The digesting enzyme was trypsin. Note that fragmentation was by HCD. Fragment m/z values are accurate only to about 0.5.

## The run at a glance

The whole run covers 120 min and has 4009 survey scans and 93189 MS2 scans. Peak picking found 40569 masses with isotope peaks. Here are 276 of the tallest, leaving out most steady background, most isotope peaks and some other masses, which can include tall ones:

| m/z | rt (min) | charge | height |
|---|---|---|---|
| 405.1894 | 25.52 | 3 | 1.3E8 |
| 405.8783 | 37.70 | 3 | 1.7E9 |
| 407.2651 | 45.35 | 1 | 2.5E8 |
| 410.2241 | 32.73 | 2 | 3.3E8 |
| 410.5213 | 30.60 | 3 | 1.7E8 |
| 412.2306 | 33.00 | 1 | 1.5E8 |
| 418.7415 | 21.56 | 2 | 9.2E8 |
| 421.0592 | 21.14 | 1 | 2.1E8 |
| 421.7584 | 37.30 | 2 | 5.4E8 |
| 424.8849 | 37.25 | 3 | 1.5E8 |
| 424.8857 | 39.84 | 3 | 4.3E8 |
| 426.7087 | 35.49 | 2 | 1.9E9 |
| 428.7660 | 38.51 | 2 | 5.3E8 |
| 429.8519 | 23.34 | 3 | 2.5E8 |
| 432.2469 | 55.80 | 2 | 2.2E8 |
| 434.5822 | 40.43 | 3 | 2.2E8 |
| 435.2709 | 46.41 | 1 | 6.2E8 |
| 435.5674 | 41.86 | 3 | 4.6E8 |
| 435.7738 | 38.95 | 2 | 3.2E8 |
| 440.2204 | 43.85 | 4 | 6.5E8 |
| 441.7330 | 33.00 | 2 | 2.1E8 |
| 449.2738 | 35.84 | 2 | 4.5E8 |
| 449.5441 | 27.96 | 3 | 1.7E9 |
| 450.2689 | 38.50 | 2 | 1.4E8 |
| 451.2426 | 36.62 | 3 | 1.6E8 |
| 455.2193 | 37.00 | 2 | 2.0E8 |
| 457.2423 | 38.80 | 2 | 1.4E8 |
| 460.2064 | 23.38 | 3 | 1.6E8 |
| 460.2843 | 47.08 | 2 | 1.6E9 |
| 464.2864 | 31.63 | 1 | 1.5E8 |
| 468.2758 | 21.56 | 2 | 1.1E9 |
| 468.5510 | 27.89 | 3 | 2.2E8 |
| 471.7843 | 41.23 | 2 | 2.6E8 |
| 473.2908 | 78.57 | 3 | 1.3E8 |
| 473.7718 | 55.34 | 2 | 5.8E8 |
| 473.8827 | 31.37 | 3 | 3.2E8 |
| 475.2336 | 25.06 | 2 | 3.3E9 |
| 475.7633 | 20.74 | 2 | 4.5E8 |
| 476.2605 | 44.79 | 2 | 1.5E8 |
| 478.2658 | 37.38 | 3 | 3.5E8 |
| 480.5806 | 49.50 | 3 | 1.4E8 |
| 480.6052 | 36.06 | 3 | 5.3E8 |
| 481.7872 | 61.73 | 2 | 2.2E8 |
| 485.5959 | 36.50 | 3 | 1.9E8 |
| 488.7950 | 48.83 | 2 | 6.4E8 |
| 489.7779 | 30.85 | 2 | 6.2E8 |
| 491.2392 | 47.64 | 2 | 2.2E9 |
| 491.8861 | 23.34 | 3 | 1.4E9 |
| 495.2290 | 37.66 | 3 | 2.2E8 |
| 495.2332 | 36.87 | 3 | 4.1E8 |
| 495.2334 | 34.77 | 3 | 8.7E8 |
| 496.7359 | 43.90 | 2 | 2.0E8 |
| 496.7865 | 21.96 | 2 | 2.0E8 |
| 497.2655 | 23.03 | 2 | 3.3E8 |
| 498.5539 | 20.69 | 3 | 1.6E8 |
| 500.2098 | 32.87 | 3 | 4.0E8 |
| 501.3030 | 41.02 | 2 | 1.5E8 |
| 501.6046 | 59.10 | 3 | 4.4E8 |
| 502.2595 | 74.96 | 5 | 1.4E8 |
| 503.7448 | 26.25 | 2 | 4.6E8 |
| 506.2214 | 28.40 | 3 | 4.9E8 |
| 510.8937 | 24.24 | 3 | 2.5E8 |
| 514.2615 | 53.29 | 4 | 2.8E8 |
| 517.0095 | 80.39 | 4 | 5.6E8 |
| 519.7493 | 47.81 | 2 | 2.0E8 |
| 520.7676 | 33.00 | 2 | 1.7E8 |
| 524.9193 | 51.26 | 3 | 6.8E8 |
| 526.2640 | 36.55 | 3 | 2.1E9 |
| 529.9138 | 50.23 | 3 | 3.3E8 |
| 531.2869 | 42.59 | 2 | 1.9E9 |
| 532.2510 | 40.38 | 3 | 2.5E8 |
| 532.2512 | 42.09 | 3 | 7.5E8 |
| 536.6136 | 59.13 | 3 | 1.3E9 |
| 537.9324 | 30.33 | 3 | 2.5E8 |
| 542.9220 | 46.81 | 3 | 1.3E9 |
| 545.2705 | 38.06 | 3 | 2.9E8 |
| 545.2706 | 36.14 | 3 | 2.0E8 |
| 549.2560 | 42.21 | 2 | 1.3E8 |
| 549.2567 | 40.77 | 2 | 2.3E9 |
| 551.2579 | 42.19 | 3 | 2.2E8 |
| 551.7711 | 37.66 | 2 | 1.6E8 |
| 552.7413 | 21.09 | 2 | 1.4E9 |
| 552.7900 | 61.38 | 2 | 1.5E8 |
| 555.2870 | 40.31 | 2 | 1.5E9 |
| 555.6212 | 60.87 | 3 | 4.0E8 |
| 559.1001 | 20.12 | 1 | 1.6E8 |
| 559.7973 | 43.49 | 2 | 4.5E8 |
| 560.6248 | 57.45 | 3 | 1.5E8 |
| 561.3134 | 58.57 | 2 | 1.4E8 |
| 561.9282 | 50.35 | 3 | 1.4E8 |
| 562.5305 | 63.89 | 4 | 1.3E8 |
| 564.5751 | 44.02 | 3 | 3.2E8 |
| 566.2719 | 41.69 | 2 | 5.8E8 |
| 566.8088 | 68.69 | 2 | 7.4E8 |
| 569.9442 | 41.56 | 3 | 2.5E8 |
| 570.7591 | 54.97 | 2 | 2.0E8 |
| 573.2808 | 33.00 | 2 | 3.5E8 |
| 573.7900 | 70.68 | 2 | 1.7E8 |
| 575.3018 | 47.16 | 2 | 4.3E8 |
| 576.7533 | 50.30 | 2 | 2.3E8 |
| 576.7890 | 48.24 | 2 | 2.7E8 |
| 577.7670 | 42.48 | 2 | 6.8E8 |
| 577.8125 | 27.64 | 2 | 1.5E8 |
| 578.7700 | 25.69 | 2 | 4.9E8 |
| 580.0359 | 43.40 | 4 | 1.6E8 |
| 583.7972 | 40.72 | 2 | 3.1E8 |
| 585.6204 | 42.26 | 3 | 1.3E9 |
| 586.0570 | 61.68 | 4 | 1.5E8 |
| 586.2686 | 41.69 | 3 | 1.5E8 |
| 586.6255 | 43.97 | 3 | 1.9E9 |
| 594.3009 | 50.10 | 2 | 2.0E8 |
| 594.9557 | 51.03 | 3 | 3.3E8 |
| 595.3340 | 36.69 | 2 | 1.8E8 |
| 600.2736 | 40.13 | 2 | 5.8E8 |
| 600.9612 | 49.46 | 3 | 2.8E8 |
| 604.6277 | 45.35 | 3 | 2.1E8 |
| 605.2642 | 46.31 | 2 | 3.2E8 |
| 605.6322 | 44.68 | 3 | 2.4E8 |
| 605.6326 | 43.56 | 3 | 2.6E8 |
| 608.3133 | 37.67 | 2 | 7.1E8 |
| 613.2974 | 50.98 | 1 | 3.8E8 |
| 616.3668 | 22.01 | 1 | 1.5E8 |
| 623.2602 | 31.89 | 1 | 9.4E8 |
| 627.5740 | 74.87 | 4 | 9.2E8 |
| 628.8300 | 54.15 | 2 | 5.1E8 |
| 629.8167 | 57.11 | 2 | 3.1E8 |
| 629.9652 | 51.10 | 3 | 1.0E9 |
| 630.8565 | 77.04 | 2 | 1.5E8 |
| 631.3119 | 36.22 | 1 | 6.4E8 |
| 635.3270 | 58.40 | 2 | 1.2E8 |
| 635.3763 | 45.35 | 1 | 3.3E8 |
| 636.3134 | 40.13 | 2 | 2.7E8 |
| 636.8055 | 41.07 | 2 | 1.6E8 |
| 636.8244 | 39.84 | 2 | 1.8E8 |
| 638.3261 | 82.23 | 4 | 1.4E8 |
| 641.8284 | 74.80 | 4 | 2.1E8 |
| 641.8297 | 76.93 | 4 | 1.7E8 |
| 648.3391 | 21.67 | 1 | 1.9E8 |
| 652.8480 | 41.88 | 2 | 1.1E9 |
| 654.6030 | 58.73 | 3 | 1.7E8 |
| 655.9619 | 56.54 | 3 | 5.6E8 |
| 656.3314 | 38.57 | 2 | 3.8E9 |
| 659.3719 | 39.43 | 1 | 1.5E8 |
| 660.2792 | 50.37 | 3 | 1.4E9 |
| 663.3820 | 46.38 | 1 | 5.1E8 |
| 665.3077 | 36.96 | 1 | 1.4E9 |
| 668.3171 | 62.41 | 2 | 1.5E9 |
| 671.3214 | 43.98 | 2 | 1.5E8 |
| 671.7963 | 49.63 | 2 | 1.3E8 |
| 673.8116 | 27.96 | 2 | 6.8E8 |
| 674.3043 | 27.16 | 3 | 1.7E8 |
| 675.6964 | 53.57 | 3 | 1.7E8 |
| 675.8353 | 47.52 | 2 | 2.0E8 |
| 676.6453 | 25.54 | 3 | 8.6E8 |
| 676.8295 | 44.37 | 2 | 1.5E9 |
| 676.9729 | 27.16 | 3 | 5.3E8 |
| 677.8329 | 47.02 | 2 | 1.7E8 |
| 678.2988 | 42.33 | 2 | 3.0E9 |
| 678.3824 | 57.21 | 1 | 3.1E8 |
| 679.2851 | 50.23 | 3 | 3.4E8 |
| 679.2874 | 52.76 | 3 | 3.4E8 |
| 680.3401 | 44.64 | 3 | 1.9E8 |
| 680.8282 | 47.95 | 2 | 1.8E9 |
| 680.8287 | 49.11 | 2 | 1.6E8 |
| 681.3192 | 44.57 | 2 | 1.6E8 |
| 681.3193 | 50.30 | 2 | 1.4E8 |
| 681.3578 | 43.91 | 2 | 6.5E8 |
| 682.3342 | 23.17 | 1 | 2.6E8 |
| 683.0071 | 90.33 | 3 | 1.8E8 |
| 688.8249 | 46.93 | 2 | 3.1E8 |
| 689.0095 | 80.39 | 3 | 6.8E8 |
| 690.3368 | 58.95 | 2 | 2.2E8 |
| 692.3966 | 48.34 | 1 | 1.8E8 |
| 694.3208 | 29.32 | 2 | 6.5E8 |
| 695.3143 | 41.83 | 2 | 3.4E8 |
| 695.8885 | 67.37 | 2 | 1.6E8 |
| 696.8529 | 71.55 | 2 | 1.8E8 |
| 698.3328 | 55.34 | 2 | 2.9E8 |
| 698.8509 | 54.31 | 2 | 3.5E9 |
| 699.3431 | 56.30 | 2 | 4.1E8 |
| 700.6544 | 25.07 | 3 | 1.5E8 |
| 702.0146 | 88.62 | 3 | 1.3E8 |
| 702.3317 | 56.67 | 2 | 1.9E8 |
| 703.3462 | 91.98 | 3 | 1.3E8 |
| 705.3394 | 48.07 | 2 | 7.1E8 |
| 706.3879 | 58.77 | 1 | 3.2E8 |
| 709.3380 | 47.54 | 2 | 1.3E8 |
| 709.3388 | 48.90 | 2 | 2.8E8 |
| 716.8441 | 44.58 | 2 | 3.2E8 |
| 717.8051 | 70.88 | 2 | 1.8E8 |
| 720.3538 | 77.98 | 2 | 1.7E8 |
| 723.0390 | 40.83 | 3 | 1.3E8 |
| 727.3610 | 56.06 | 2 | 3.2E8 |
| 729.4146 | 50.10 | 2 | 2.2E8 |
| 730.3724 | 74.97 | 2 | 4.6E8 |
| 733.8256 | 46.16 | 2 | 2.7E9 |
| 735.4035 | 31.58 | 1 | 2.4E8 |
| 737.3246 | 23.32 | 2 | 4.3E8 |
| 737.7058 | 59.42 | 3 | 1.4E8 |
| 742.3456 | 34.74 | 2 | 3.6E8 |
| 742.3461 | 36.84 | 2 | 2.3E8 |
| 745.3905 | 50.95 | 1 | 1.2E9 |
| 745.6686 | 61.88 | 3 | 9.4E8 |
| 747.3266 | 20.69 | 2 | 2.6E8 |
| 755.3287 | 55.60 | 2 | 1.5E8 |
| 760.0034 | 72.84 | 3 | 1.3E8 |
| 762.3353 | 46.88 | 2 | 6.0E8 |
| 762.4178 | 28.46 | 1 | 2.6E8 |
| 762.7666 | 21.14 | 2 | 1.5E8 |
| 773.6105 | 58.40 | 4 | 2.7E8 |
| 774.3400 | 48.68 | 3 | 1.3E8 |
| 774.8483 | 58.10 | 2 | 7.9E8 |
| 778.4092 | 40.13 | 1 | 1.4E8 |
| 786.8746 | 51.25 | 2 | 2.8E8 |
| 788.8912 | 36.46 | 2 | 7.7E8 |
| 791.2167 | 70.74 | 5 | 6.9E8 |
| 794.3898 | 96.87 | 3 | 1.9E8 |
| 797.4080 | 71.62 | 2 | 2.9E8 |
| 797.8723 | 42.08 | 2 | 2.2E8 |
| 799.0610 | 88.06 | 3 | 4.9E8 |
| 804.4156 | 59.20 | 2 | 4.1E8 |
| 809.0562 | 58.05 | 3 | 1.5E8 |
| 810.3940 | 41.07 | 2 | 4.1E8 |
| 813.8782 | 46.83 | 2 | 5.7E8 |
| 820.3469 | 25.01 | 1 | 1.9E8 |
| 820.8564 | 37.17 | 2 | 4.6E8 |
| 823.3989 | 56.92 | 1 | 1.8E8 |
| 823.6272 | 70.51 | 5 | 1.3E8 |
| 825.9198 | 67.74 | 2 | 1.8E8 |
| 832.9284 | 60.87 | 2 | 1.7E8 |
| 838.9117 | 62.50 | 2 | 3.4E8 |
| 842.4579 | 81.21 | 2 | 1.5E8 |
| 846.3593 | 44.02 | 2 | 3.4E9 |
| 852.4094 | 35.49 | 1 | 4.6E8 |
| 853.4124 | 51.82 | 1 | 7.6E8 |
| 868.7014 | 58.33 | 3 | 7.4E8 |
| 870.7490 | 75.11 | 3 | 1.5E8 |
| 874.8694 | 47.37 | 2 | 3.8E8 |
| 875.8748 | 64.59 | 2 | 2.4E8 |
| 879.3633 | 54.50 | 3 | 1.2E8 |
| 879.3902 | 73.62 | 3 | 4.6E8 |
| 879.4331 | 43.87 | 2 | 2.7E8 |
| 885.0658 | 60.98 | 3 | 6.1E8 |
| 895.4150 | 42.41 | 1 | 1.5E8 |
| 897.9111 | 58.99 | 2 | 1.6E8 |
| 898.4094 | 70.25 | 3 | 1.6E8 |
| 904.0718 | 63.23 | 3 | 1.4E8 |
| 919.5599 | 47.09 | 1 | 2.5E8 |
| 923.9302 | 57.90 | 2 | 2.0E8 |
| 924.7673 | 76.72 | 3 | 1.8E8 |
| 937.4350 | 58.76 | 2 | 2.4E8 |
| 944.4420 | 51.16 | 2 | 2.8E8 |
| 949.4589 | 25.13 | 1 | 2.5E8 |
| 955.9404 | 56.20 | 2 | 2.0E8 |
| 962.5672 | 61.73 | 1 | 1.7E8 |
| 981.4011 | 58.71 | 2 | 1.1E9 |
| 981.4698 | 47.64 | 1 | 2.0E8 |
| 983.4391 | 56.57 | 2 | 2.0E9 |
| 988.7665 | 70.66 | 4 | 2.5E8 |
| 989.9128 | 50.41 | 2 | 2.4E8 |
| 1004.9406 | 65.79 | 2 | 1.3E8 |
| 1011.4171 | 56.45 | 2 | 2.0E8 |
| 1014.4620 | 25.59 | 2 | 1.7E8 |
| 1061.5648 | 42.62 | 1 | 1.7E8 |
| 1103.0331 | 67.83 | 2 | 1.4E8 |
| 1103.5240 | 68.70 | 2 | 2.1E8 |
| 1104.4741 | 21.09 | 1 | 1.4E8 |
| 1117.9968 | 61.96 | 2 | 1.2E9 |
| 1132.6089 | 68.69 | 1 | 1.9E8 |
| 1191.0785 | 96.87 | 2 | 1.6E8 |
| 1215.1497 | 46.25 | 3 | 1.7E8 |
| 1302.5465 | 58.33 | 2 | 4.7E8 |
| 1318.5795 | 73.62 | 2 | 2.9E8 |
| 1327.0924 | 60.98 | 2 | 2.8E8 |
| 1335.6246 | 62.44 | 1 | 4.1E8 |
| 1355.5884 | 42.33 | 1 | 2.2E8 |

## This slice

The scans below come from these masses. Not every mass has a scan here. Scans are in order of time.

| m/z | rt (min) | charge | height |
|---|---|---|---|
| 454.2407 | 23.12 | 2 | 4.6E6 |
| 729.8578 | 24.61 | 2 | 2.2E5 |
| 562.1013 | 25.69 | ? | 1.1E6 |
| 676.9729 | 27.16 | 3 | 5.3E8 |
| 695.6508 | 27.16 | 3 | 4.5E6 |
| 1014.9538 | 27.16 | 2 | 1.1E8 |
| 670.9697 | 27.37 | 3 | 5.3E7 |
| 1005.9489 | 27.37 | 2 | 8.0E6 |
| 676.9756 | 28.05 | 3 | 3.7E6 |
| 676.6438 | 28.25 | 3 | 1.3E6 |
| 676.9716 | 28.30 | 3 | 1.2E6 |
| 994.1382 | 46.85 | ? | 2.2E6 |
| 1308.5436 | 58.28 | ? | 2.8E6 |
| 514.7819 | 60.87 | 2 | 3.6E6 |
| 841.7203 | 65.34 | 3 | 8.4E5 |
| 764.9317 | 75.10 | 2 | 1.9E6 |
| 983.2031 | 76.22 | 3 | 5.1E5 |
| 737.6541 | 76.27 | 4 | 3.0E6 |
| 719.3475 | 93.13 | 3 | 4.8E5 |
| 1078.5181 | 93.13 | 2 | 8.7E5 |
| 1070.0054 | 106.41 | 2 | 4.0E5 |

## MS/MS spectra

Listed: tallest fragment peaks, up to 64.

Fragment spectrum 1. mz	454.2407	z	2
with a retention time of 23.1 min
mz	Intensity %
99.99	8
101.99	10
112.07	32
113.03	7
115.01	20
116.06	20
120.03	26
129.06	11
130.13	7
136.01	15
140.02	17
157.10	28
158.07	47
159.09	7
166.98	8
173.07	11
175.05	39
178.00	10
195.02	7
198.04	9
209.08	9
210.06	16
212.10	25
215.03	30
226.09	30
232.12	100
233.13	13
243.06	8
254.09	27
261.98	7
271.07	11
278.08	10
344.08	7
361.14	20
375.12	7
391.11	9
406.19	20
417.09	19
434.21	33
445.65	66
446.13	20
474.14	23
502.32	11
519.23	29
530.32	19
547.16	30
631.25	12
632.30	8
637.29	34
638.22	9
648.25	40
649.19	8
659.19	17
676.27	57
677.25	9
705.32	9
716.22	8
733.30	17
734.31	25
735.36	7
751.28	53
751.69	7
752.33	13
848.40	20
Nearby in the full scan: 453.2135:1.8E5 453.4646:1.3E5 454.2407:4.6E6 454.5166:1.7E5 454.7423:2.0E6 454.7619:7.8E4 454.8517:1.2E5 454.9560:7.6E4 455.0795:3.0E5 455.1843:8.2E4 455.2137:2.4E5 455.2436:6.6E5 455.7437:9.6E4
Marked peaks: 232.12: y2, 445.65: prec-H2O 2+, 676.27: b5, 751.28: y6, 158.07: y1-NH3, 175.05: y1, 637.29: y5, 434.21: b3, 215.03: y2-NH3, 547.16: b4, 519.23: a4, 157.10: y1-H2O, 254.09: b2-NH3, 734.31: y6-NH3, 474.14: y4, 361.14: y3, 406.19: a3, 417.09: b3-NH3, 733.30: b6, 659.19: b5-NH3, 136.01: imm(Y), 271.07: b2, 129.06: a1, 677.25: b5 isotope, 638.22: y5 isotope, 705.32: a6, 716.22: b6-NH3, 243.06: a2, 735.36: y6-NH3 isotope, 344.08: y3-NH3
First choice: RNYLEGR - 99%

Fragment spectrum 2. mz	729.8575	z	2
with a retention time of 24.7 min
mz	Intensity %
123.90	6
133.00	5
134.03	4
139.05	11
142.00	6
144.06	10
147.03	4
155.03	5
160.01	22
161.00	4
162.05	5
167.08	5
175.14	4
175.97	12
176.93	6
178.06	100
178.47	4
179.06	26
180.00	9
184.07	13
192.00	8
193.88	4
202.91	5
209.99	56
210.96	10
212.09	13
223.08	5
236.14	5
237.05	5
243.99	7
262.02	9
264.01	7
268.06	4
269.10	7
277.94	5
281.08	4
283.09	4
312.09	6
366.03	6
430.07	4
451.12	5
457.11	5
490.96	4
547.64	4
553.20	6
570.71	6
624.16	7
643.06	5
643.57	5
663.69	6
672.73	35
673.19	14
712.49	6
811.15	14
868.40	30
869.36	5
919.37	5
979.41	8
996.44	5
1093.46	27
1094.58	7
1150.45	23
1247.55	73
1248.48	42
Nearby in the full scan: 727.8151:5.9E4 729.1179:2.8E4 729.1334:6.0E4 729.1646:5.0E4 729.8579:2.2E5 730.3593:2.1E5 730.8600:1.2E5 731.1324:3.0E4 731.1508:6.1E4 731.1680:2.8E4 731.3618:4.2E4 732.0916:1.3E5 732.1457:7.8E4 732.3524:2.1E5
Marked peaks: 1247.55: y13, 1248.48: y13 isotope, 672.73: y14 2+, 868.40: y9, 1093.46: y11, 1150.45: y12, 811.15: y8, 212.09: b2, 184.07: a2, 979.41: y10-NH3, 1094.58: y11 isotope, 312.09: y3-NH3, 366.03: b4, 869.36: y9 isotope, 457.11: y4, 996.44: y10, 281.08: a3, 175.14: y1
First choice: (+57.02)-GPPGPQGPAGEQGPR - 85%; else another sequence or form - 15%

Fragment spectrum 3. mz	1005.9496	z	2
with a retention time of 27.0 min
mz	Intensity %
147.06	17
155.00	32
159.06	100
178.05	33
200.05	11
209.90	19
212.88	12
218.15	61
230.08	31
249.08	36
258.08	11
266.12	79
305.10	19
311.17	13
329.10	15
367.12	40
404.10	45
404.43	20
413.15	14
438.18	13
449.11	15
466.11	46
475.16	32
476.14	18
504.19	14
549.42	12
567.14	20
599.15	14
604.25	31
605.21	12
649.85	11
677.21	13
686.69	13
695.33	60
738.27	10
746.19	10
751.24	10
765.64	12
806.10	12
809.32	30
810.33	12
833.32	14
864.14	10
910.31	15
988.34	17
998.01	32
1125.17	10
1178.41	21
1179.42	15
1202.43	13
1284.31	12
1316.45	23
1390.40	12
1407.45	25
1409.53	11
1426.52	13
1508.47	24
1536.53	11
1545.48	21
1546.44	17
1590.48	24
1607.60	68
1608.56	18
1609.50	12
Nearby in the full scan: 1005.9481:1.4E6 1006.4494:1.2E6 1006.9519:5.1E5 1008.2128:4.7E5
Marked peaks: 159.06: imm(W), 266.12: b2, 1607.60: b15, 218.15: y2, 695.33: b6, 466.11: b4, 404.10: y3, 367.12: b3, 249.08: b2-NH3, 475.16: y4, 604.25: y5, 809.32: b7, 1407.45: b13, 1590.48: b15-NH3, 1316.45: y12, 1178.41: b11, 1545.48: y14, 567.14: b5, 1608.56: b15 isotope, 1546.44: y14 isotope, 147.06: y1, 449.11: b4-NH3, 910.31: b8, 1179.42: b11 isotope, 504.19: b9 2+, 833.32: y7, 438.18: a4, 1202.43: y11, 1426.52: y13-H2O, 677.21: b6-H2O, 810.33: b7 isotope, 605.21: y5 isotope, 1390.40: b13-NH3, 1536.53: b14, 200.05: y2-H2O, 649.85: y12-H2O 2+
First choice: HQTVTQNTN(-17.03)GNNDEAWAK - 50%; else HQTVTQNTNGN(-17.03)NDEAWAK - 20%; else another sequence or form - 30%

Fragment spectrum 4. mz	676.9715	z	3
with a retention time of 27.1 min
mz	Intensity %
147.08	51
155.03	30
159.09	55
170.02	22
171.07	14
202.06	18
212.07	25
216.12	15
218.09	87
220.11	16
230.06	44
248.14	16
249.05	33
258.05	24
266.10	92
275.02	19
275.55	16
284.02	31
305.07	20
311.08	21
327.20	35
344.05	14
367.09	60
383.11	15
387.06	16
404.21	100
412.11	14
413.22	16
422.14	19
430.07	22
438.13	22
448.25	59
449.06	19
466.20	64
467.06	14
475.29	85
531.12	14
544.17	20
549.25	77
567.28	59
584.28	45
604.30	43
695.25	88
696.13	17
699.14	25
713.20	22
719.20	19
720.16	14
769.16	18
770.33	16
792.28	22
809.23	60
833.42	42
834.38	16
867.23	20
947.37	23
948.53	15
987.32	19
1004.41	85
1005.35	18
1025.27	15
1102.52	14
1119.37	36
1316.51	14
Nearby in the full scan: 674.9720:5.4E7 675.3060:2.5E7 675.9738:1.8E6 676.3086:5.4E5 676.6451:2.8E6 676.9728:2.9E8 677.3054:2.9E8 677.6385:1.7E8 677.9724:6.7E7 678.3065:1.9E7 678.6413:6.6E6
Marked peaks: 404.21: y3, 266.10: b2, 695.25: b6, 218.09: y2, 475.29: y4, 1004.41: y9, 549.25: b5-H2O, 466.20: b4, 367.09: b3, 809.23: b7, 448.25: b4-H2O, 567.28: b5, 159.09: imm(W), 147.08: y1, 604.30: y5, 833.42: y7, 1119.37: y10, 249.05: b2-NH3, 284.02: b5 2+, 947.37: y8, 713.20: b13 2+, 792.28: b7-NH3, 719.20: y6, 449.06: b4-H2O isotope, 1005.35: y9 isotope, 696.13: b6 isotope, 834.38: y7 isotope, 248.14: b2-H2O, 948.53: y8 isotope, 1316.51: y12-H2O, 467.06: b4 isotope
First choice: HQTVTQNTN(+0.98)GNNDEAWAK - 95%

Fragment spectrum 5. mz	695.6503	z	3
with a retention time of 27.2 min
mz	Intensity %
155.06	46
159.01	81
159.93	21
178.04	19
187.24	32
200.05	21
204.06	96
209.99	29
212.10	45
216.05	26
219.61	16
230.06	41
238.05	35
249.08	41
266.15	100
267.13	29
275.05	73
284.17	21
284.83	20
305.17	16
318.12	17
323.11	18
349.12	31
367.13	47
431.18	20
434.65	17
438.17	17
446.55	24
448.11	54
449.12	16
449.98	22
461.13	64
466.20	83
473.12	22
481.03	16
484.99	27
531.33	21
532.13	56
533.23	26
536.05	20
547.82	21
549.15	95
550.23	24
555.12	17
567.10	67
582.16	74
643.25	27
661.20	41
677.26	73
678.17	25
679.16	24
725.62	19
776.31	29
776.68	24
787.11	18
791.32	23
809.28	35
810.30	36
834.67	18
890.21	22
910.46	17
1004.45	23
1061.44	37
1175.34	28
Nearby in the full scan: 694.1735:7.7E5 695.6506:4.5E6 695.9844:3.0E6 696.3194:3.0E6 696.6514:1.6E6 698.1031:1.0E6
Marked peaks: no assignments
First choice: not identified

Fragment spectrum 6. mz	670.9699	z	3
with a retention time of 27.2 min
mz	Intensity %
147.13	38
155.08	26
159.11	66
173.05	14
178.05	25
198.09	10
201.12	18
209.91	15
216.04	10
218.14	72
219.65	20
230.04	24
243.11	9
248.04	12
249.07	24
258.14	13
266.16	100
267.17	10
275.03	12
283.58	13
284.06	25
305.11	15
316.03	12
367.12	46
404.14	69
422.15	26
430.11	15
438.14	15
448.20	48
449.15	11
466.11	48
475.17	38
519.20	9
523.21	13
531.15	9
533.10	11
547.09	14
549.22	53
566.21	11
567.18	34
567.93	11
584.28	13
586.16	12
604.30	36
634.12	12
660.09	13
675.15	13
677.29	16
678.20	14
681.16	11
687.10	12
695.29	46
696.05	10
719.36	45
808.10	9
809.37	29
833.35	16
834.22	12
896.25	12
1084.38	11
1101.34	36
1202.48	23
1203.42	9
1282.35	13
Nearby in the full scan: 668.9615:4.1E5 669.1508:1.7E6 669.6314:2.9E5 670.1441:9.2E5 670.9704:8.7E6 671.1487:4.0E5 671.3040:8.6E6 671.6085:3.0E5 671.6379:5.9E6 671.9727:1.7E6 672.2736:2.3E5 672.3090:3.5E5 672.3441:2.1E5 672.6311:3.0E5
Marked peaks: 266.16: b2, 218.14: y2, 404.14: y3, 159.11: imm(W), 549.22: b5-H2O, 448.20: b4-H2O, 466.11: b4, 695.29: b6, 367.12: b3, 719.36: y6, 147.13: y1, 475.17: y4, 1101.34: y10, 604.30: y5, 567.18: b5, 809.37: b7, 284.06: b5 2+, 249.07: b2-NH3, 1202.48: y11, 201.12: y2-NH3, 833.35: y7, 677.29: b6-H2O, 248.04: b2-H2O, 533.10: b10 2+, 449.15: b4-H2O isotope, 1203.42: y11 isotope
First choice: HQTVTQNTN(-17.03)GNNDEAWAK - 40%; else HQTVTQNTNGN(-17.03)NDEAWAK - 30%; else another sequence or form - 30%

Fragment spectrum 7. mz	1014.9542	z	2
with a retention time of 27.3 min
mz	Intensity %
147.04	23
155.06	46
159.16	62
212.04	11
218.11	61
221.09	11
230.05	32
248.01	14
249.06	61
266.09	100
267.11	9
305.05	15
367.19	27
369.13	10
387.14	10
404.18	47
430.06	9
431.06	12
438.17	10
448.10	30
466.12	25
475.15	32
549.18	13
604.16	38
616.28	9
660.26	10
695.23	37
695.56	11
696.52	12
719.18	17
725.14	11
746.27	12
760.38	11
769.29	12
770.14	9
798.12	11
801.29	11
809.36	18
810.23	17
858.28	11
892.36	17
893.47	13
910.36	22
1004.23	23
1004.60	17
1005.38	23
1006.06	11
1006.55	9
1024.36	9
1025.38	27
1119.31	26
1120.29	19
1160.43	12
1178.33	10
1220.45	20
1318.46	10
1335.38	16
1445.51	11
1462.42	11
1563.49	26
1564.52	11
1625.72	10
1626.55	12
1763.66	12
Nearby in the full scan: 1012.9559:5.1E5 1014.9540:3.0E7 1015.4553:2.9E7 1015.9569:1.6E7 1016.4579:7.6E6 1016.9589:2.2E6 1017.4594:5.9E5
Marked peaks: 266.09: b2, 159.16: imm(W), 218.11: y2, 249.06: b2-NH3, 404.18: y3, 604.16: y5, 695.23: b6, 475.15: y4, 448.10: b4-H2O, 1025.38: b9, 367.19: b3, 1563.49: y14, 1119.31: y10, 466.12: b4, 147.04: y1, 1004.23: y9, 910.36: b8, 1220.45: y11, 1120.29: y10 isotope, 809.36: b7, 719.18: y6, 892.36: b8-H2O, 248.01: b2-H2O, 549.18: b5-H2O, 893.47: b8-H2O isotope, 1763.66: y16, 1626.55: b15 isotope, 1462.42: y13, 1564.52: y14 isotope, 1006.06: prec-H2O 2+, 1445.51: y13-NH3, 438.17: a4, 387.14: y3-NH3, 1625.72: b15
First choice: HQTVTQNTN(+0.98)GNNDEAWAK - 40%; else HQTVTQNTNGNN(+0.98)DEAWAK - 40%; else HQTVTQNTNGN(+0.98)NDEAWAK - 15%

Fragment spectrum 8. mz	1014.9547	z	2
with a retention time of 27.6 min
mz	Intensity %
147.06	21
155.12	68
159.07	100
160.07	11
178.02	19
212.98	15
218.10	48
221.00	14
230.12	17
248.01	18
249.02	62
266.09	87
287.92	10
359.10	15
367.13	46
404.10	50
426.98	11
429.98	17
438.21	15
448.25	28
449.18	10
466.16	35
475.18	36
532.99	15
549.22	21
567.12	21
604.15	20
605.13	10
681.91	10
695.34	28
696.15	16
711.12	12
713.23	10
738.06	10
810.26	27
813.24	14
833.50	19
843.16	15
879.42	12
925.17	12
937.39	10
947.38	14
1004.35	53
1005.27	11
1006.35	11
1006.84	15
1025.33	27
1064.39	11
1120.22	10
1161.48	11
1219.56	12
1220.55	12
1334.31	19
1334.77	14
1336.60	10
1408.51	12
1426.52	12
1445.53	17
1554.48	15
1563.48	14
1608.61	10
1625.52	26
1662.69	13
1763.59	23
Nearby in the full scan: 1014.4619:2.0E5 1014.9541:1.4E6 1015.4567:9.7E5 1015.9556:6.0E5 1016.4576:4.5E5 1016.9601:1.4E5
The same neutral mass as scan 4, in a different charge state and at about the same time. Shared peaks include scan 4's y1, y2, y3, y4, y5, y7, y8 and y9.
Marked peaks: 159.07: imm(W), 266.09: b2, 249.02: b2-NH3, 1004.35: y9, 404.10: y3, 218.10: y2, 367.13: b3, 475.18: y4, 466.16: b4, 695.34: b6, 448.25: b4-H2O, 1025.33: b9, 1625.52: b15, 1763.59: y16, 567.12: b5, 147.06: y1, 549.22: b5-H2O, 604.15: y5, 1334.31: y12, 833.50: y7, 248.01: b2-H2O, 1445.53: y13-NH3, 696.15: b6 isotope, 1554.48: b14, 438.21: a4, 1563.48: y14, 947.38: y8, 813.24: b15 2+, 1662.69: y15, 1408.51: b13-NH3, 1064.39: b10-H2O, 1005.27: y9 isotope, 713.23: b13 2+, 605.13: y5 isotope, 1608.61: b15-NH3
First choice: HQTVTQNTN(+0.98)GNNDEAWAK - 50%; else HQTVTQN(+0.98)TNGNNDEAWAK - 45%

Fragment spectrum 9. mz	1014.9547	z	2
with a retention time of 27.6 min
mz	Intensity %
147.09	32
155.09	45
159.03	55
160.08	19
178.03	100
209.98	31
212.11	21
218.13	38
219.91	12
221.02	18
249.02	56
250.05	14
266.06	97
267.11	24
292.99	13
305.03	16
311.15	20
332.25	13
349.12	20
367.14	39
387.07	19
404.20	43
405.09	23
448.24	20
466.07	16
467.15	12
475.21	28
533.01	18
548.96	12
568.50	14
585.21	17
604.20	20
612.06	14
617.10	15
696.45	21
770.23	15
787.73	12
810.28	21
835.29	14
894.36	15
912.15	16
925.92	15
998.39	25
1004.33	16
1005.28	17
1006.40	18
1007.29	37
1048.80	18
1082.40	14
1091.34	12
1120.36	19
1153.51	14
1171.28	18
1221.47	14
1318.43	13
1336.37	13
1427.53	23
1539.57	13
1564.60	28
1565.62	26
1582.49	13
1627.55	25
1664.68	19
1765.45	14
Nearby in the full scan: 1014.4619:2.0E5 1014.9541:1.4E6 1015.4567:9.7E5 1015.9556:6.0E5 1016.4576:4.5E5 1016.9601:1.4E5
Marked peaks: 266.06: b2, 249.02: b2-NH3, 159.03: imm(W), 404.20: y3, 367.14: b3, 218.13: y2, 147.09: y1, 475.21: y4, 604.20: y5, 349.12: b3-H2O, 448.24: b4-H2O, 387.07: y3-NH3, 1004.33: y9, 466.07: b4, 1082.40: b10
First choice: HQTVTQNTN(+0.98)GNNDEAWAK - 45%; else HQTVTQN(+0.98)TNGNNDEAWAK - 30%; else HQTVTQ(+0.98)NTNGNNDEAWAK - 15%

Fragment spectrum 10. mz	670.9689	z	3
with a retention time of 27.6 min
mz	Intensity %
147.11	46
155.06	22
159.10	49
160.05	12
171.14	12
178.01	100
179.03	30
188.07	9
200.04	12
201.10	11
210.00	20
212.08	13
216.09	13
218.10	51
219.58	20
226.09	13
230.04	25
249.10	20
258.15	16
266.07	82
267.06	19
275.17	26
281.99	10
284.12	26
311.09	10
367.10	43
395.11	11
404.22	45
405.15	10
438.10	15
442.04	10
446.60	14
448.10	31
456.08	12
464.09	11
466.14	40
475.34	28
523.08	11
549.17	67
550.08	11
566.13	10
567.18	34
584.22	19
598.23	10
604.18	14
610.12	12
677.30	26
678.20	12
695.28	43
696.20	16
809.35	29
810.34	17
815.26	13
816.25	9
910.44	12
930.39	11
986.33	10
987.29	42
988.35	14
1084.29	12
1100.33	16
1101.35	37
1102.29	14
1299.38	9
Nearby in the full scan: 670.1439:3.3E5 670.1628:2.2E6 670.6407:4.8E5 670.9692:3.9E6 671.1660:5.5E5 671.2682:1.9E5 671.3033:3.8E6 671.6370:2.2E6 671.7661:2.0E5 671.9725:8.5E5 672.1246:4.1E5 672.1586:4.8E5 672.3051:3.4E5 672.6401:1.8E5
Marked peaks: 266.07: b2, 549.17: b5-H2O, 218.10: y2, 159.10: imm(W), 147.11: y1, 404.22: y3, 367.10: b3, 695.28: b6, 987.29: y9, 466.14: b4, 1101.35: y10, 567.18: b5, 448.10: b4-H2O, 809.35: b7, 475.34: y4, 677.30: b6-H2O, 284.12: b5 2+, 249.10: b2-NH3, 810.34: b7 isotope, 696.20: b6 isotope, 604.18: y5, 988.35: y9 isotope, 1102.29: y10 isotope, 200.04: y2-H2O, 910.44: b8, 678.20: b6-H2O isotope, 930.39: y8, 550.08: b5-H2O isotope, 598.23: b11 2+, 816.25: y7
First choice: HQTVTQNTNGNN(-17.03)DEAWAK - 45%; else HQTVTQNTNGN(-17.03)NDEAWAK - 25%; else HQTVTQNTN(-17.03)GNNDEAWAK - 5%; else another sequence or form - 25%

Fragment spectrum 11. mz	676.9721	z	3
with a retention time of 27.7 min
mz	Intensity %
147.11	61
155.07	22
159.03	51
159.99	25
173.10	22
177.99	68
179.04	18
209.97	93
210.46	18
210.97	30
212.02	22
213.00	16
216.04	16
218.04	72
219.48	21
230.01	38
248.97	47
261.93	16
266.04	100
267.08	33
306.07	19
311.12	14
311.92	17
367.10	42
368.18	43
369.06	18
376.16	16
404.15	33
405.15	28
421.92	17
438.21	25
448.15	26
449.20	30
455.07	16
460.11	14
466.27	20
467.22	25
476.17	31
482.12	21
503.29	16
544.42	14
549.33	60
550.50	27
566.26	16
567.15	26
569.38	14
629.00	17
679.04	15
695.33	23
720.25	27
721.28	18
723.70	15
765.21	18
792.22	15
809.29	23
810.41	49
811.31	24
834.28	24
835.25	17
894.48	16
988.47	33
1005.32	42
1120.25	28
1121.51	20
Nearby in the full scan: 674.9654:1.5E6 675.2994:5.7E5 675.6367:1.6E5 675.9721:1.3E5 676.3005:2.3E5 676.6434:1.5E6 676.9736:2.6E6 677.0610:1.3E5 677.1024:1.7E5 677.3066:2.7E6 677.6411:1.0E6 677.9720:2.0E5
Marked peaks: 266.04: b2, 218.04: y2, 147.11: y1, 159.03: imm(W), 1005.32: y9, 367.10: b3, 404.15: y3, 448.15: b4-H2O, 567.15: b5, 438.21: a4, 834.28: y7, 695.33: b6, 809.29: b7, 466.27: b4, 503.29: y9 2+
First choice: HQTVTQNTNGNN(+0.98)DEAWAK - 30%; else another sequence or form - 70%

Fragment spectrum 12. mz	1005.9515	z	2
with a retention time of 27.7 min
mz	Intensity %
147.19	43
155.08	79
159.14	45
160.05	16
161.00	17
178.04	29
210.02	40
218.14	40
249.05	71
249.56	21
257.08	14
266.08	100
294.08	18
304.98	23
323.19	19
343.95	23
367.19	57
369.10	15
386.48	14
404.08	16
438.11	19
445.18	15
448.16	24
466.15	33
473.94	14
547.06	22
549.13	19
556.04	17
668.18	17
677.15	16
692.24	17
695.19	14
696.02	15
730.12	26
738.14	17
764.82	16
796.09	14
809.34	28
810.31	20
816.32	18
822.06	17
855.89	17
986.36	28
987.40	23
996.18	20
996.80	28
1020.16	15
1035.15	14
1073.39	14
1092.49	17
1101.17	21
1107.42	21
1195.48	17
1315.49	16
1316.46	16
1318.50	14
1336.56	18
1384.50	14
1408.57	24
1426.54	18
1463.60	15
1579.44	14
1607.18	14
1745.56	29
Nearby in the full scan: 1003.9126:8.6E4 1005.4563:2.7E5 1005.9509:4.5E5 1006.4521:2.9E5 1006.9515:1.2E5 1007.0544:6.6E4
Relative to scan 4, this peptide measures about 18.00 Da lighter. Shared peaks include that scan's b2, b3, b4, b6, b7, y1, y2 and y3. Shifted by that mass: scan 4's y10 to 1101.17.
Marked peaks: 266.08: b2, 249.05: b2-NH3, 367.19: b3, 159.14: imm(W), 147.19: y1, 218.14: y2, 466.15: b4, 1745.56: y16, 996.80: prec-H2O 2+, 809.34: b7, 448.16: b4-H2O, 1101.17: y10, 438.11: a4, 549.13: b5-H2O, 816.32: y7, 1426.54: y13-H2O, 1195.48: b11, 677.15: b6-H2O, 404.08: y3, 695.19: b6
First choice: HQTVTQNTNGNN(-17.03)DEAWAK - 50%; else HQTVTQNTNGN(-17.03)NDEAWAK - 15%; else another sequence or form - 35%

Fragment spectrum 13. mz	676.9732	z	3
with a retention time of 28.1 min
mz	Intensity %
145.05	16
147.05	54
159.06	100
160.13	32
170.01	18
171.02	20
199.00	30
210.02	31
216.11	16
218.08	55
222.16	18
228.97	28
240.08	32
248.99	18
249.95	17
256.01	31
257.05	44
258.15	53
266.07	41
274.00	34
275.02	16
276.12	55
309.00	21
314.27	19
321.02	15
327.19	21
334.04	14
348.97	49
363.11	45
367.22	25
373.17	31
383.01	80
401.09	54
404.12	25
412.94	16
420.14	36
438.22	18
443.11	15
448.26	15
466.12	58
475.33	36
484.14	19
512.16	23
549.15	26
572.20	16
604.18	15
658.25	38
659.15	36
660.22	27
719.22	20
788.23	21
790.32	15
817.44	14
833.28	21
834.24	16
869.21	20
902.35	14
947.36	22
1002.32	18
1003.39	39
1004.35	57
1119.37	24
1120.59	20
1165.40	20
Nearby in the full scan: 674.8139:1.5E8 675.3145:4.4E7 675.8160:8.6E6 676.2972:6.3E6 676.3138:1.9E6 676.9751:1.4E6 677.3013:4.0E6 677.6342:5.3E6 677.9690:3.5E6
Same precursor as scan 4. Recurring here: that scan's y3, y4, y5, y6, y7, y8, y9 and y10.
Marked peaks: 159.06: imm(W), 466.12: b4, 1004.35: y9, 218.08: y2, 147.05: y1, 266.07: b2, 475.33: y4, 549.15: b5-H2O, 404.12: y3, 367.22: b3, 1119.37: y10, 947.36: y8, 833.28: y7, 719.22: y6, 438.22: a4, 248.99: b2-NH3, 448.26: b4-H2O, 604.18: y5
First choice: HQTVTQNTN(+0.98)GNNDEAWAK - 95%

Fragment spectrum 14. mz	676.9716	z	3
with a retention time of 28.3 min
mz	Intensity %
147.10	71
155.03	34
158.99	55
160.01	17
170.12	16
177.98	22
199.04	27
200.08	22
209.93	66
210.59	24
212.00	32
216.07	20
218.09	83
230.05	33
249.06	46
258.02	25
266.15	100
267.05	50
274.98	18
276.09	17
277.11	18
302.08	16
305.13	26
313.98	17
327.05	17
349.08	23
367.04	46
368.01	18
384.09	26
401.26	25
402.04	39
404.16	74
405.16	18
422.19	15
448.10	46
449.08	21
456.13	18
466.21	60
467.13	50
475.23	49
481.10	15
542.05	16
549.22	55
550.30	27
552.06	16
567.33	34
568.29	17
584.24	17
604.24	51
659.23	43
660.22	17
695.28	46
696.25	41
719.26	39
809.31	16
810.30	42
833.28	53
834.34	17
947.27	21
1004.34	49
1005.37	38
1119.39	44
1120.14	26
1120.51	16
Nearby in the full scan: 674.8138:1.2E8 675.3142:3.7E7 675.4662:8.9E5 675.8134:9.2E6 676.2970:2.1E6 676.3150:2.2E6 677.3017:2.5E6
Same precursor as scan 4. The peaks in common include scan 4's y3, y4, y5, y6, y7, y8, y9 and y10.
Marked peaks: 266.15: b2, 218.09: y2, 404.16: y3, 147.10: y1, 466.21: b4, 158.99: imm(W), 549.22: b5-H2O, 833.28: y7, 604.24: y5, 475.23: y4, 1004.34: y9, 249.06: b2-NH3, 367.04: b3, 695.28: b6, 1119.39: y10, 719.26: y6, 1005.37: y9 isotope, 567.33: b5, 550.30: b5-H2O isotope, 349.08: b3-H2O, 947.27: y8, 456.13: b8 2+, 568.29: b5 isotope, 834.34: y7 isotope, 809.31: b7, 542.05: b10 2+
First choice: HQTVTQNTN(+0.98)GNNDEAWAK - 85%; else HQTVTQNTNGNN(+0.98)DEAWAK - 5%

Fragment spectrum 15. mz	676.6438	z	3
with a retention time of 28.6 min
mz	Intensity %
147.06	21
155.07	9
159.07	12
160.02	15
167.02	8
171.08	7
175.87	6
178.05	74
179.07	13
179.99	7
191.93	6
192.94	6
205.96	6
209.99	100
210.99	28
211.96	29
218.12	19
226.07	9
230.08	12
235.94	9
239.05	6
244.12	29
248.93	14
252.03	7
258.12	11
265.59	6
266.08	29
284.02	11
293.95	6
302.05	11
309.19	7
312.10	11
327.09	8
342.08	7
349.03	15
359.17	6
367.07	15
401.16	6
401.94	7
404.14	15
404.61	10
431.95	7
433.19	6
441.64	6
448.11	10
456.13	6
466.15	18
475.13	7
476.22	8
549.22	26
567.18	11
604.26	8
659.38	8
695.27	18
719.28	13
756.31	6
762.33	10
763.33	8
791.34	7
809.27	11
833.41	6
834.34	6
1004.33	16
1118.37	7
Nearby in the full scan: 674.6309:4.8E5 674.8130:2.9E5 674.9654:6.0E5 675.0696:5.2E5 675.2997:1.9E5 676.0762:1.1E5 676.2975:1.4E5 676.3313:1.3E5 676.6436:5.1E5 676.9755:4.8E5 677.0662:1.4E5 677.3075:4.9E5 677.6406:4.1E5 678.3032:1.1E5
Relative to scan 4, the neutral mass is about 0.98 Da lighter. Recurring here: that scan's y1, y2, y3, y4, y5, y6, y7 and y9.
Marked peaks: 266.08: b2, 549.22: b5-H2O, 147.06: y1, 218.12: y2, 466.15: b4, 695.27: b6, 1004.33: y9, 367.07: b3, 404.14: y3, 349.03: b3-H2O, 248.93: b2-NH3, 719.28: y6, 159.07: imm(W), 809.27: b7, 567.18: b5, 284.02: b5 2+, 448.11: b4-H2O, 604.26: y5, 475.13: y4, 791.34: b7-H2O, 1118.37: y10, 833.41: y7
First choice: HQTVTQNTNGNNDEAWAK - 99%

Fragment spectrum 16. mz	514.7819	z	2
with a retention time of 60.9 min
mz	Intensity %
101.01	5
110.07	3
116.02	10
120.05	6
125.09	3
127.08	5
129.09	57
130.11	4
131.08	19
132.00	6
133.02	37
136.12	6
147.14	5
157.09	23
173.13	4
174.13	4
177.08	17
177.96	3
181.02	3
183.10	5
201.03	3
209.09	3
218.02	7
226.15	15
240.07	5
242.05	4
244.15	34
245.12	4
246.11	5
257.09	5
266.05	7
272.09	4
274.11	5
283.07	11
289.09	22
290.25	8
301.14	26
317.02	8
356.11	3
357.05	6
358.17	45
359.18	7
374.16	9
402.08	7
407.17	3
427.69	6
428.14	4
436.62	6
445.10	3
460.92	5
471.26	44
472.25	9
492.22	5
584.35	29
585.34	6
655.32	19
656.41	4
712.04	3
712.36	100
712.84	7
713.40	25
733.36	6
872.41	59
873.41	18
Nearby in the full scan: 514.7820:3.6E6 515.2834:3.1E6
Marked peaks: 712.36: y8, 872.41: y9, 129.09: a1, 358.17: y4, 471.26: y5, 244.15: y2, 584.35: y6, 301.14: y3, 157.09: b1, 289.09: a2, 655.32: y7, 873.41: y9 isotope, 226.15: y2-H2O, 283.07: y3-H2O, 374.16: b3, 472.25: y5 isotope, 317.02: b2, 359.18: y4 isotope, 585.34: y6 isotope, 147.14: y1, 656.41: y7 isotope, 356.11: b3-H2O, 445.10: b4
First choice: (+43.01)-LC(+57.02)GAILGGPK - 85%; else another sequence or form - 15%

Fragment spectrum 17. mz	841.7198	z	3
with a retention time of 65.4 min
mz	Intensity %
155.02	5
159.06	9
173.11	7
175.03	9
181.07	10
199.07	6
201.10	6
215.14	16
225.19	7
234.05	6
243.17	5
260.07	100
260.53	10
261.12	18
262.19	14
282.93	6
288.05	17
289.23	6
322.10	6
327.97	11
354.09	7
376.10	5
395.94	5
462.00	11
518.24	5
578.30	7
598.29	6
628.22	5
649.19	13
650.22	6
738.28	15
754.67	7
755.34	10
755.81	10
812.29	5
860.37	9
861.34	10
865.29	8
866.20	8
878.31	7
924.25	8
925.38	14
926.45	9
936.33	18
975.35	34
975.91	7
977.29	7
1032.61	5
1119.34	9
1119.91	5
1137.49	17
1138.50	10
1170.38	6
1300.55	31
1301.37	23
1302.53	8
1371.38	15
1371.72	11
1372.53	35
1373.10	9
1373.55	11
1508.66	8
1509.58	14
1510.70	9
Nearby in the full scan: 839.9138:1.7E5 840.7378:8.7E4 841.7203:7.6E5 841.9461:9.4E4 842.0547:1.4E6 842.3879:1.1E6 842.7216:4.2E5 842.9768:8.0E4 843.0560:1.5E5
Marked peaks: 260.07: a2, 975.35: y17 2+, 1300.55: y11, 1301.37: y11 isotope, 1137.49: y10, 288.05: b2, 1371.38: y12, 738.28: y6, 462.00: y4, 755.34: y13 2+, 1138.50: y10 isotope, 175.03: y1 or b1, 1119.34: y10-H2O, 860.37: y15-NH3 2+ or y15-H2O 2+, 924.25: y8, 1508.66: y13, 1032.61: y18 2+
First choice: (+43.01)-MIATDPDDIHAYNVADFESLSR - 85%; else another sequence or form - 15%

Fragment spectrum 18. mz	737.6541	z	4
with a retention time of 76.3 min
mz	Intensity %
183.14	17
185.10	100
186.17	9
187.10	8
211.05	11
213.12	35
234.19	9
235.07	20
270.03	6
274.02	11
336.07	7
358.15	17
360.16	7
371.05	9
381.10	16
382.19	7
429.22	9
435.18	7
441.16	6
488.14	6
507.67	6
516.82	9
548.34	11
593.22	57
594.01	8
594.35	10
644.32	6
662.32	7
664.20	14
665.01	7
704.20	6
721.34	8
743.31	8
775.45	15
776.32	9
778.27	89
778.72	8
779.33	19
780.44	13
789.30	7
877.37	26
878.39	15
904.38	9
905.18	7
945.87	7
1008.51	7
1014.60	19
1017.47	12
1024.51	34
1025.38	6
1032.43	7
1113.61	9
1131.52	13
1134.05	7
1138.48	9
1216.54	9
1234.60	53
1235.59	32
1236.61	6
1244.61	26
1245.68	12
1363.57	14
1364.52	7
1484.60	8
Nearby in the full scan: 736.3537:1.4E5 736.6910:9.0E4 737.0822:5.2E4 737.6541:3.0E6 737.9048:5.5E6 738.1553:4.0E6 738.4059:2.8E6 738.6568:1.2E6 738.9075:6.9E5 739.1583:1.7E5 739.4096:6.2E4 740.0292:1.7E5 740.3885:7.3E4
Marked peaks: 185.10: a2, 778.27: y8, 593.22: y5, 1234.60: y12, 213.12: b2, 1024.51: y10, 1235.59: y12 isotope, 877.37: y9, 381.10: y3, 878.39: y9 isotope, 1363.57: y13, 664.20: y6, 1017.47: b10, 1216.54: y12-H2O, 234.19: y2, 721.34: y7, 743.31: b21 3+, 665.01: y6 isotope, 789.30: y22 3+, 1364.52: y13 isotope, 704.20: y7-NH3, 1025.38: y10 isotope, 270.03: b3, 644.32: y18 3+
First choice: VLGESPVPHTVLNLKEPLFVGGAPDFSK - 99%

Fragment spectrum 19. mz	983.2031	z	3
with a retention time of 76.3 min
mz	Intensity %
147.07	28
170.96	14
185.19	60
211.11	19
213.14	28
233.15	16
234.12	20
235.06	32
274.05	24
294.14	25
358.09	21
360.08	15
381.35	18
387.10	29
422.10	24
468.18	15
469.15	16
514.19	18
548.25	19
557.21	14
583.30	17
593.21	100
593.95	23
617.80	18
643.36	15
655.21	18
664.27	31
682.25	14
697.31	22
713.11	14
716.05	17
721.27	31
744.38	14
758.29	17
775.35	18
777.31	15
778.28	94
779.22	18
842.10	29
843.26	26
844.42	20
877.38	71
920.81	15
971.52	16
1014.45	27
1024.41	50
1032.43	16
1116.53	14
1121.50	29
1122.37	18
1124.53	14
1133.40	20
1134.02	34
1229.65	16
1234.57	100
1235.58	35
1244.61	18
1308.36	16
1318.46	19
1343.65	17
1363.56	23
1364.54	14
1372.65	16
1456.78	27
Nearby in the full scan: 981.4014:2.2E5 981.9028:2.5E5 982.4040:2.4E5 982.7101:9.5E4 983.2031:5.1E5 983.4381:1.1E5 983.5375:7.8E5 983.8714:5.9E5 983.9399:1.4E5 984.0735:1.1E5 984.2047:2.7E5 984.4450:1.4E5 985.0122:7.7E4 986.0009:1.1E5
Same neutral mass as scan 18, in a different charge state and at about the same time. Recurring here: scan 18's y5, y6, y7, y8, y9, y10, y12 and y13.
Marked peaks: 1234.57: y12, 593.21: y5, 778.28: y8, 877.38: y9, 185.19: a2, 1024.41: y10, 1235.58: y12 isotope, 1134.02: y21 2+, 721.27: y7, 664.27: y6, 147.07: y1, 213.14: b2, 1456.78: b14, 1363.56: y13, 234.12: y2, 617.80: y12 2+, 779.22: y8 isotope, 1343.65: b13, 583.30: b6, 1229.65: b12, 468.18: b5-H2O, 1124.53: y21-H2O 2+, 1364.54: y13 isotope, 682.25: b7 or y13 2+, 1116.53: b11
First choice: VLGESPVPHTVLNLKEPLFVGGAPDFSK - 99%

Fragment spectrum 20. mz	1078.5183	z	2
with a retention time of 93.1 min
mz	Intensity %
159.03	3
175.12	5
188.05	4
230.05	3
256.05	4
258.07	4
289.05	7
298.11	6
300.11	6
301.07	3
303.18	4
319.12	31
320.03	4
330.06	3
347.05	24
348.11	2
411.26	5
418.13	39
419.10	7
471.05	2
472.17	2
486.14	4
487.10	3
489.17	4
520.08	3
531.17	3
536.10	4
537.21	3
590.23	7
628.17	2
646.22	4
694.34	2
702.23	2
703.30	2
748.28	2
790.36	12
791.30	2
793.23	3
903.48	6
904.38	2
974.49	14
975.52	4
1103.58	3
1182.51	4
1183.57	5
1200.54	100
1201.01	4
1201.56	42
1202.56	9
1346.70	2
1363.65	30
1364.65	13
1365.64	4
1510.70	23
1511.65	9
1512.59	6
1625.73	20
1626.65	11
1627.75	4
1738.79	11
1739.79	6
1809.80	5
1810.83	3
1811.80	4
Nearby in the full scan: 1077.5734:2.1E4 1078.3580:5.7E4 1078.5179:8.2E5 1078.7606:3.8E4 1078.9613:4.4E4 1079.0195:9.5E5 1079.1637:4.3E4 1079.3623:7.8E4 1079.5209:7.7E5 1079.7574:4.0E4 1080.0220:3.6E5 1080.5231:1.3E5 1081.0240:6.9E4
Marked peaks: 1200.54: y10, 418.13: b3, 319.12: a2, 1363.65: y11, 347.05: b2, 1510.70: y12, 1625.73: y13, 974.49: y8, 1364.65: y11 isotope, 790.36: y6, 1626.65: y13 isotope, 1738.79: y14, 1511.65: y12 isotope, 419.10: b3 isotope, 590.23: y4, 1739.79: y14 isotope, 903.48: y7, 1809.80: y15, 1183.57: y10-NH3, 175.12: y1, 646.22: b5, 975.52: y8 isotope, 303.18: y2, 489.17: y3, 1103.58: y9, 1810.83: y15 isotope, 793.23: b6, 330.06: b2-NH3, 531.17: b4, 159.03: imm(W), 472.17: y3-NH3, 904.38: y7 isotope, 791.30: y6 isotope, 703.30: y5, 1346.70: y11-NH3, 628.17: b5-H2O
First choice: C(+57.02)WALDFYPEAISLTWQR - 99%

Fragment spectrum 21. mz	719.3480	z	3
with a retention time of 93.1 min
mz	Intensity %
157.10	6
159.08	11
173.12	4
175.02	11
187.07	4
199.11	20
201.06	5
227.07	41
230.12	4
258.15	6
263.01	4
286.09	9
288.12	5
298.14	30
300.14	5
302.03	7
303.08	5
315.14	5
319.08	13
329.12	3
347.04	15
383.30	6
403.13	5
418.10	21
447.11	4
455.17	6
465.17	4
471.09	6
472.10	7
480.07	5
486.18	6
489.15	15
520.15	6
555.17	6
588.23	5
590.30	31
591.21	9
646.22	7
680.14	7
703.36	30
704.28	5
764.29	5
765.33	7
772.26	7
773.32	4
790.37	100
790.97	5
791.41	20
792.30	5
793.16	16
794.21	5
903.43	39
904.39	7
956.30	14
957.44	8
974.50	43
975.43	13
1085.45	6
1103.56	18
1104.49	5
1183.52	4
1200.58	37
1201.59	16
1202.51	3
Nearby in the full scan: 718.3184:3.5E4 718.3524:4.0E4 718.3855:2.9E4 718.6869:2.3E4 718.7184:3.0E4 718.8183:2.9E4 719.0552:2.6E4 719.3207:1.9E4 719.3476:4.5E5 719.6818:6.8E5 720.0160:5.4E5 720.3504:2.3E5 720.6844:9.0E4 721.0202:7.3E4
The same neutral mass as scan 20, in a different charge state and at about the same time. The peaks in common include that scan's y3, y4, y5, y6, y7, y8, y9 and y10.
Marked peaks: 790.37: y6, 974.50: y8, 903.43: y7, 1200.58: y10, 590.30: y4, 703.36: y5, 418.10: b3, 1103.56: y9, 793.16: b6, 1201.59: y10 isotope, 489.15: y3, 347.04: b2, 956.30: b7, 975.43: y8 isotope, 319.08: a2, 159.08: imm(W), 175.02: y1, 591.21: y4 isotope, 286.09: y2-NH3, 646.22: b5, 772.26: y6-H2O, 904.39: y7 isotope, 765.33: a6, 157.10: y1-H2O, 704.28: y5 isotope, 1104.49: y9 isotope, 794.21: b6 isotope, 1183.52: y10-NH3, 329.12: b2-H2O
First choice: C(+57.02)WALDFYPEAISLTWQR - 99%

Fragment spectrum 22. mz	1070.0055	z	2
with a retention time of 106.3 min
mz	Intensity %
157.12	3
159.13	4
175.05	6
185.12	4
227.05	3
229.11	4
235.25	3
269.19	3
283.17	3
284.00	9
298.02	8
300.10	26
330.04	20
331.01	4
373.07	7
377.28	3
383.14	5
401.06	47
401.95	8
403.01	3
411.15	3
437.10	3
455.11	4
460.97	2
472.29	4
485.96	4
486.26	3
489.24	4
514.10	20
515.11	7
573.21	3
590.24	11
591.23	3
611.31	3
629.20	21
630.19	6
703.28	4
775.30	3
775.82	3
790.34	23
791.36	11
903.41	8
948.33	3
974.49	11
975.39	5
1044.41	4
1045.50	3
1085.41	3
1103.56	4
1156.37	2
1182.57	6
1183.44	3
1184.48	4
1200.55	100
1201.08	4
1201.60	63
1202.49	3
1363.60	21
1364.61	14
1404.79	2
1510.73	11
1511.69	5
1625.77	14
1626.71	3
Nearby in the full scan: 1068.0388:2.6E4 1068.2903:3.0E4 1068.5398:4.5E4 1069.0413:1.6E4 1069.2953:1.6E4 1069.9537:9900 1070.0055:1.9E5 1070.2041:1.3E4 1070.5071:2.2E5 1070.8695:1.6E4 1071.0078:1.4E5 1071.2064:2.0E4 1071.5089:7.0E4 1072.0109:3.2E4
Relative to scan 20, this peptide measures about 17.03 Da lighter. The peaks in common include that scan's y6, y7, y8, y9, y10, y11, y12 and y13. Shifted by that mass: that scan's b2 to 330.04, b3 to 401.06, b4 to 514.10, b5 to 629.20.
Marked peaks: 1200.55: y10, 401.06: b3, 790.34: y6, 629.20: b5, 1363.60: y11, 514.10: b4, 330.04: b2, 1364.61: y11 isotope, 1625.77: y13, 1510.73: y12, 590.24: y4, 791.36: y6 isotope, 974.49: y8, 903.41: y7, 401.95: b3 isotope, 373.07: a3, 515.11: b4 isotope, 175.05: y1, 630.19: b5 isotope, 1182.57: y10-H2O, 383.14: b3-H2O, 975.39: y8 isotope, 1511.69: y12 isotope, 159.13: imm(W), 703.28: y5, 489.24: y3, 1103.56: y9, 611.31: b5-H2O, 157.12: y1-H2O, 1183.44: y10-H2O isotope, 1626.71: y13 isotope, 1085.41: y9-H2O, 486.26: a4, 591.23: y4 isotope, 573.21: y4-NH3
First choice: C(+39.99)WALDFYPEAISLTWQR - 75%; else another sequence or form - 25%

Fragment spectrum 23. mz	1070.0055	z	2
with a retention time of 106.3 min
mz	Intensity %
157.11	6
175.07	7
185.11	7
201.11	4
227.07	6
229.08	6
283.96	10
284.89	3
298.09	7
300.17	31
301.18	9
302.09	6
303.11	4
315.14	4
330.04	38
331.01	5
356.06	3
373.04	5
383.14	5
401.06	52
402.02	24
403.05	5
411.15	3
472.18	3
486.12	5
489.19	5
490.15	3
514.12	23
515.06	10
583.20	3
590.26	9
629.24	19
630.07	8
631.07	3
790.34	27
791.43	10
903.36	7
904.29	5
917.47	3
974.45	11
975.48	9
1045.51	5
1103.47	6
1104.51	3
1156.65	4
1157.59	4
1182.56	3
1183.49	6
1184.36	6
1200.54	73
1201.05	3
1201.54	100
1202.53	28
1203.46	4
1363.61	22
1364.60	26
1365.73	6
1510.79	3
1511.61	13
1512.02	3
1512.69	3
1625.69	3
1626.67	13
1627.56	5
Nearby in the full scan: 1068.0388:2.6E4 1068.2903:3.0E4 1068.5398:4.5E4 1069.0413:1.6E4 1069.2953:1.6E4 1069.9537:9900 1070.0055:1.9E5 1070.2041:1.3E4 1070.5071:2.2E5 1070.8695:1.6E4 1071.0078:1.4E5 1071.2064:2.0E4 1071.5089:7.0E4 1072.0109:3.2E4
Relative to scan 20, the neutral mass is about 17.03 Da lighter. The peaks in common include scan 20's y6, y7, y8, y9, y10, y11, y12 and y13. Shifted by that mass: scan 20's b2 to 330.04, b3 to 401.06, b4 to 514.12, b5 to 629.24.
Marked peaks: 1200.54: y10, 401.06: b3, 330.04: b2, 790.34: y6, 514.12: b4, 1363.61: y11, 629.24: b5, 974.45: y8, 791.43: y6 isotope, 515.06: b4 isotope, 590.26: y4, 630.07: b5 isotope, 175.07: y1, 903.36: y7, 1183.49: y10-NH3, 157.11: y1-H2O, 1184.36: y10-NH3 isotope, 1103.47: y9, 383.14: b3-H2O, 373.04: a3, 489.19: y3, 486.12: a4, 303.11: y2, 1510.79: y12, 472.18: y3-NH3, 1104.51: y9 isotope, 1625.69: y13, 1182.56: y10-H2O
First choice: C(+39.99)WALDFYPEAISLTWQR - 75%; else another sequence or form - 25%

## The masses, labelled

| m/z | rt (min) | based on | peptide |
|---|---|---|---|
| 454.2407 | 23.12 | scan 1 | RNYLEGR |
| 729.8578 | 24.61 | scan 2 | (+57.02)-GPPGPQGPAGEQGPR |
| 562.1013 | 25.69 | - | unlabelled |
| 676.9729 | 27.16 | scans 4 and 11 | HQTVTQNTN(+0.98)GNNDEAWAK |
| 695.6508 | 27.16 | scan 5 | unlabelled |
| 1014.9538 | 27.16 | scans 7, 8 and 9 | HQTVTQNTN(+0.98)GNNDEAWAK (site uncertain) |
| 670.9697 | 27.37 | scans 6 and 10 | HQTVTQNTNGNN(-17.03)DEAWAK (only a guess) |
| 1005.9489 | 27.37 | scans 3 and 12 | HQTVTQNTN(-17.03)GNNDEAWAK (uncertain) |
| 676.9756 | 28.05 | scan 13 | HQTVTQNTN(+0.98)GNNDEAWAK |
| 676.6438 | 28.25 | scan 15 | HQTVTQNTNGNNDEAWAK |
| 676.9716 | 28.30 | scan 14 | HQTVTQNTN(+0.98)GNNDEAWAK (site uncertain) |
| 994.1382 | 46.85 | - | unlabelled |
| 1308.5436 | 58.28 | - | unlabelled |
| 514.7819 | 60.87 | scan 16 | (+43.01)-LC(+57.02)GAILGGPK |
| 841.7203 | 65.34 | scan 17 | (+43.01)-MIATDPDDIHAYNVADFESLSR |
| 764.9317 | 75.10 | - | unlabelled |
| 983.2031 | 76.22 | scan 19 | VLGESPVPHTVLNLKEPLFVGGAPDFSK |
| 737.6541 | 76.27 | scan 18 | VLGESPVPHTVLNLKEPLFVGGAPDFSK |
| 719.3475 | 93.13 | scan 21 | C(+57.02)WALDFYPEAISLTWQR |
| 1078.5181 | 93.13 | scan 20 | C(+57.02)WALDFYPEAISLTWQR |
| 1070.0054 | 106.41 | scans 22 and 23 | C(+39.99)WALDFYPEAISLTWQR (uncertain) |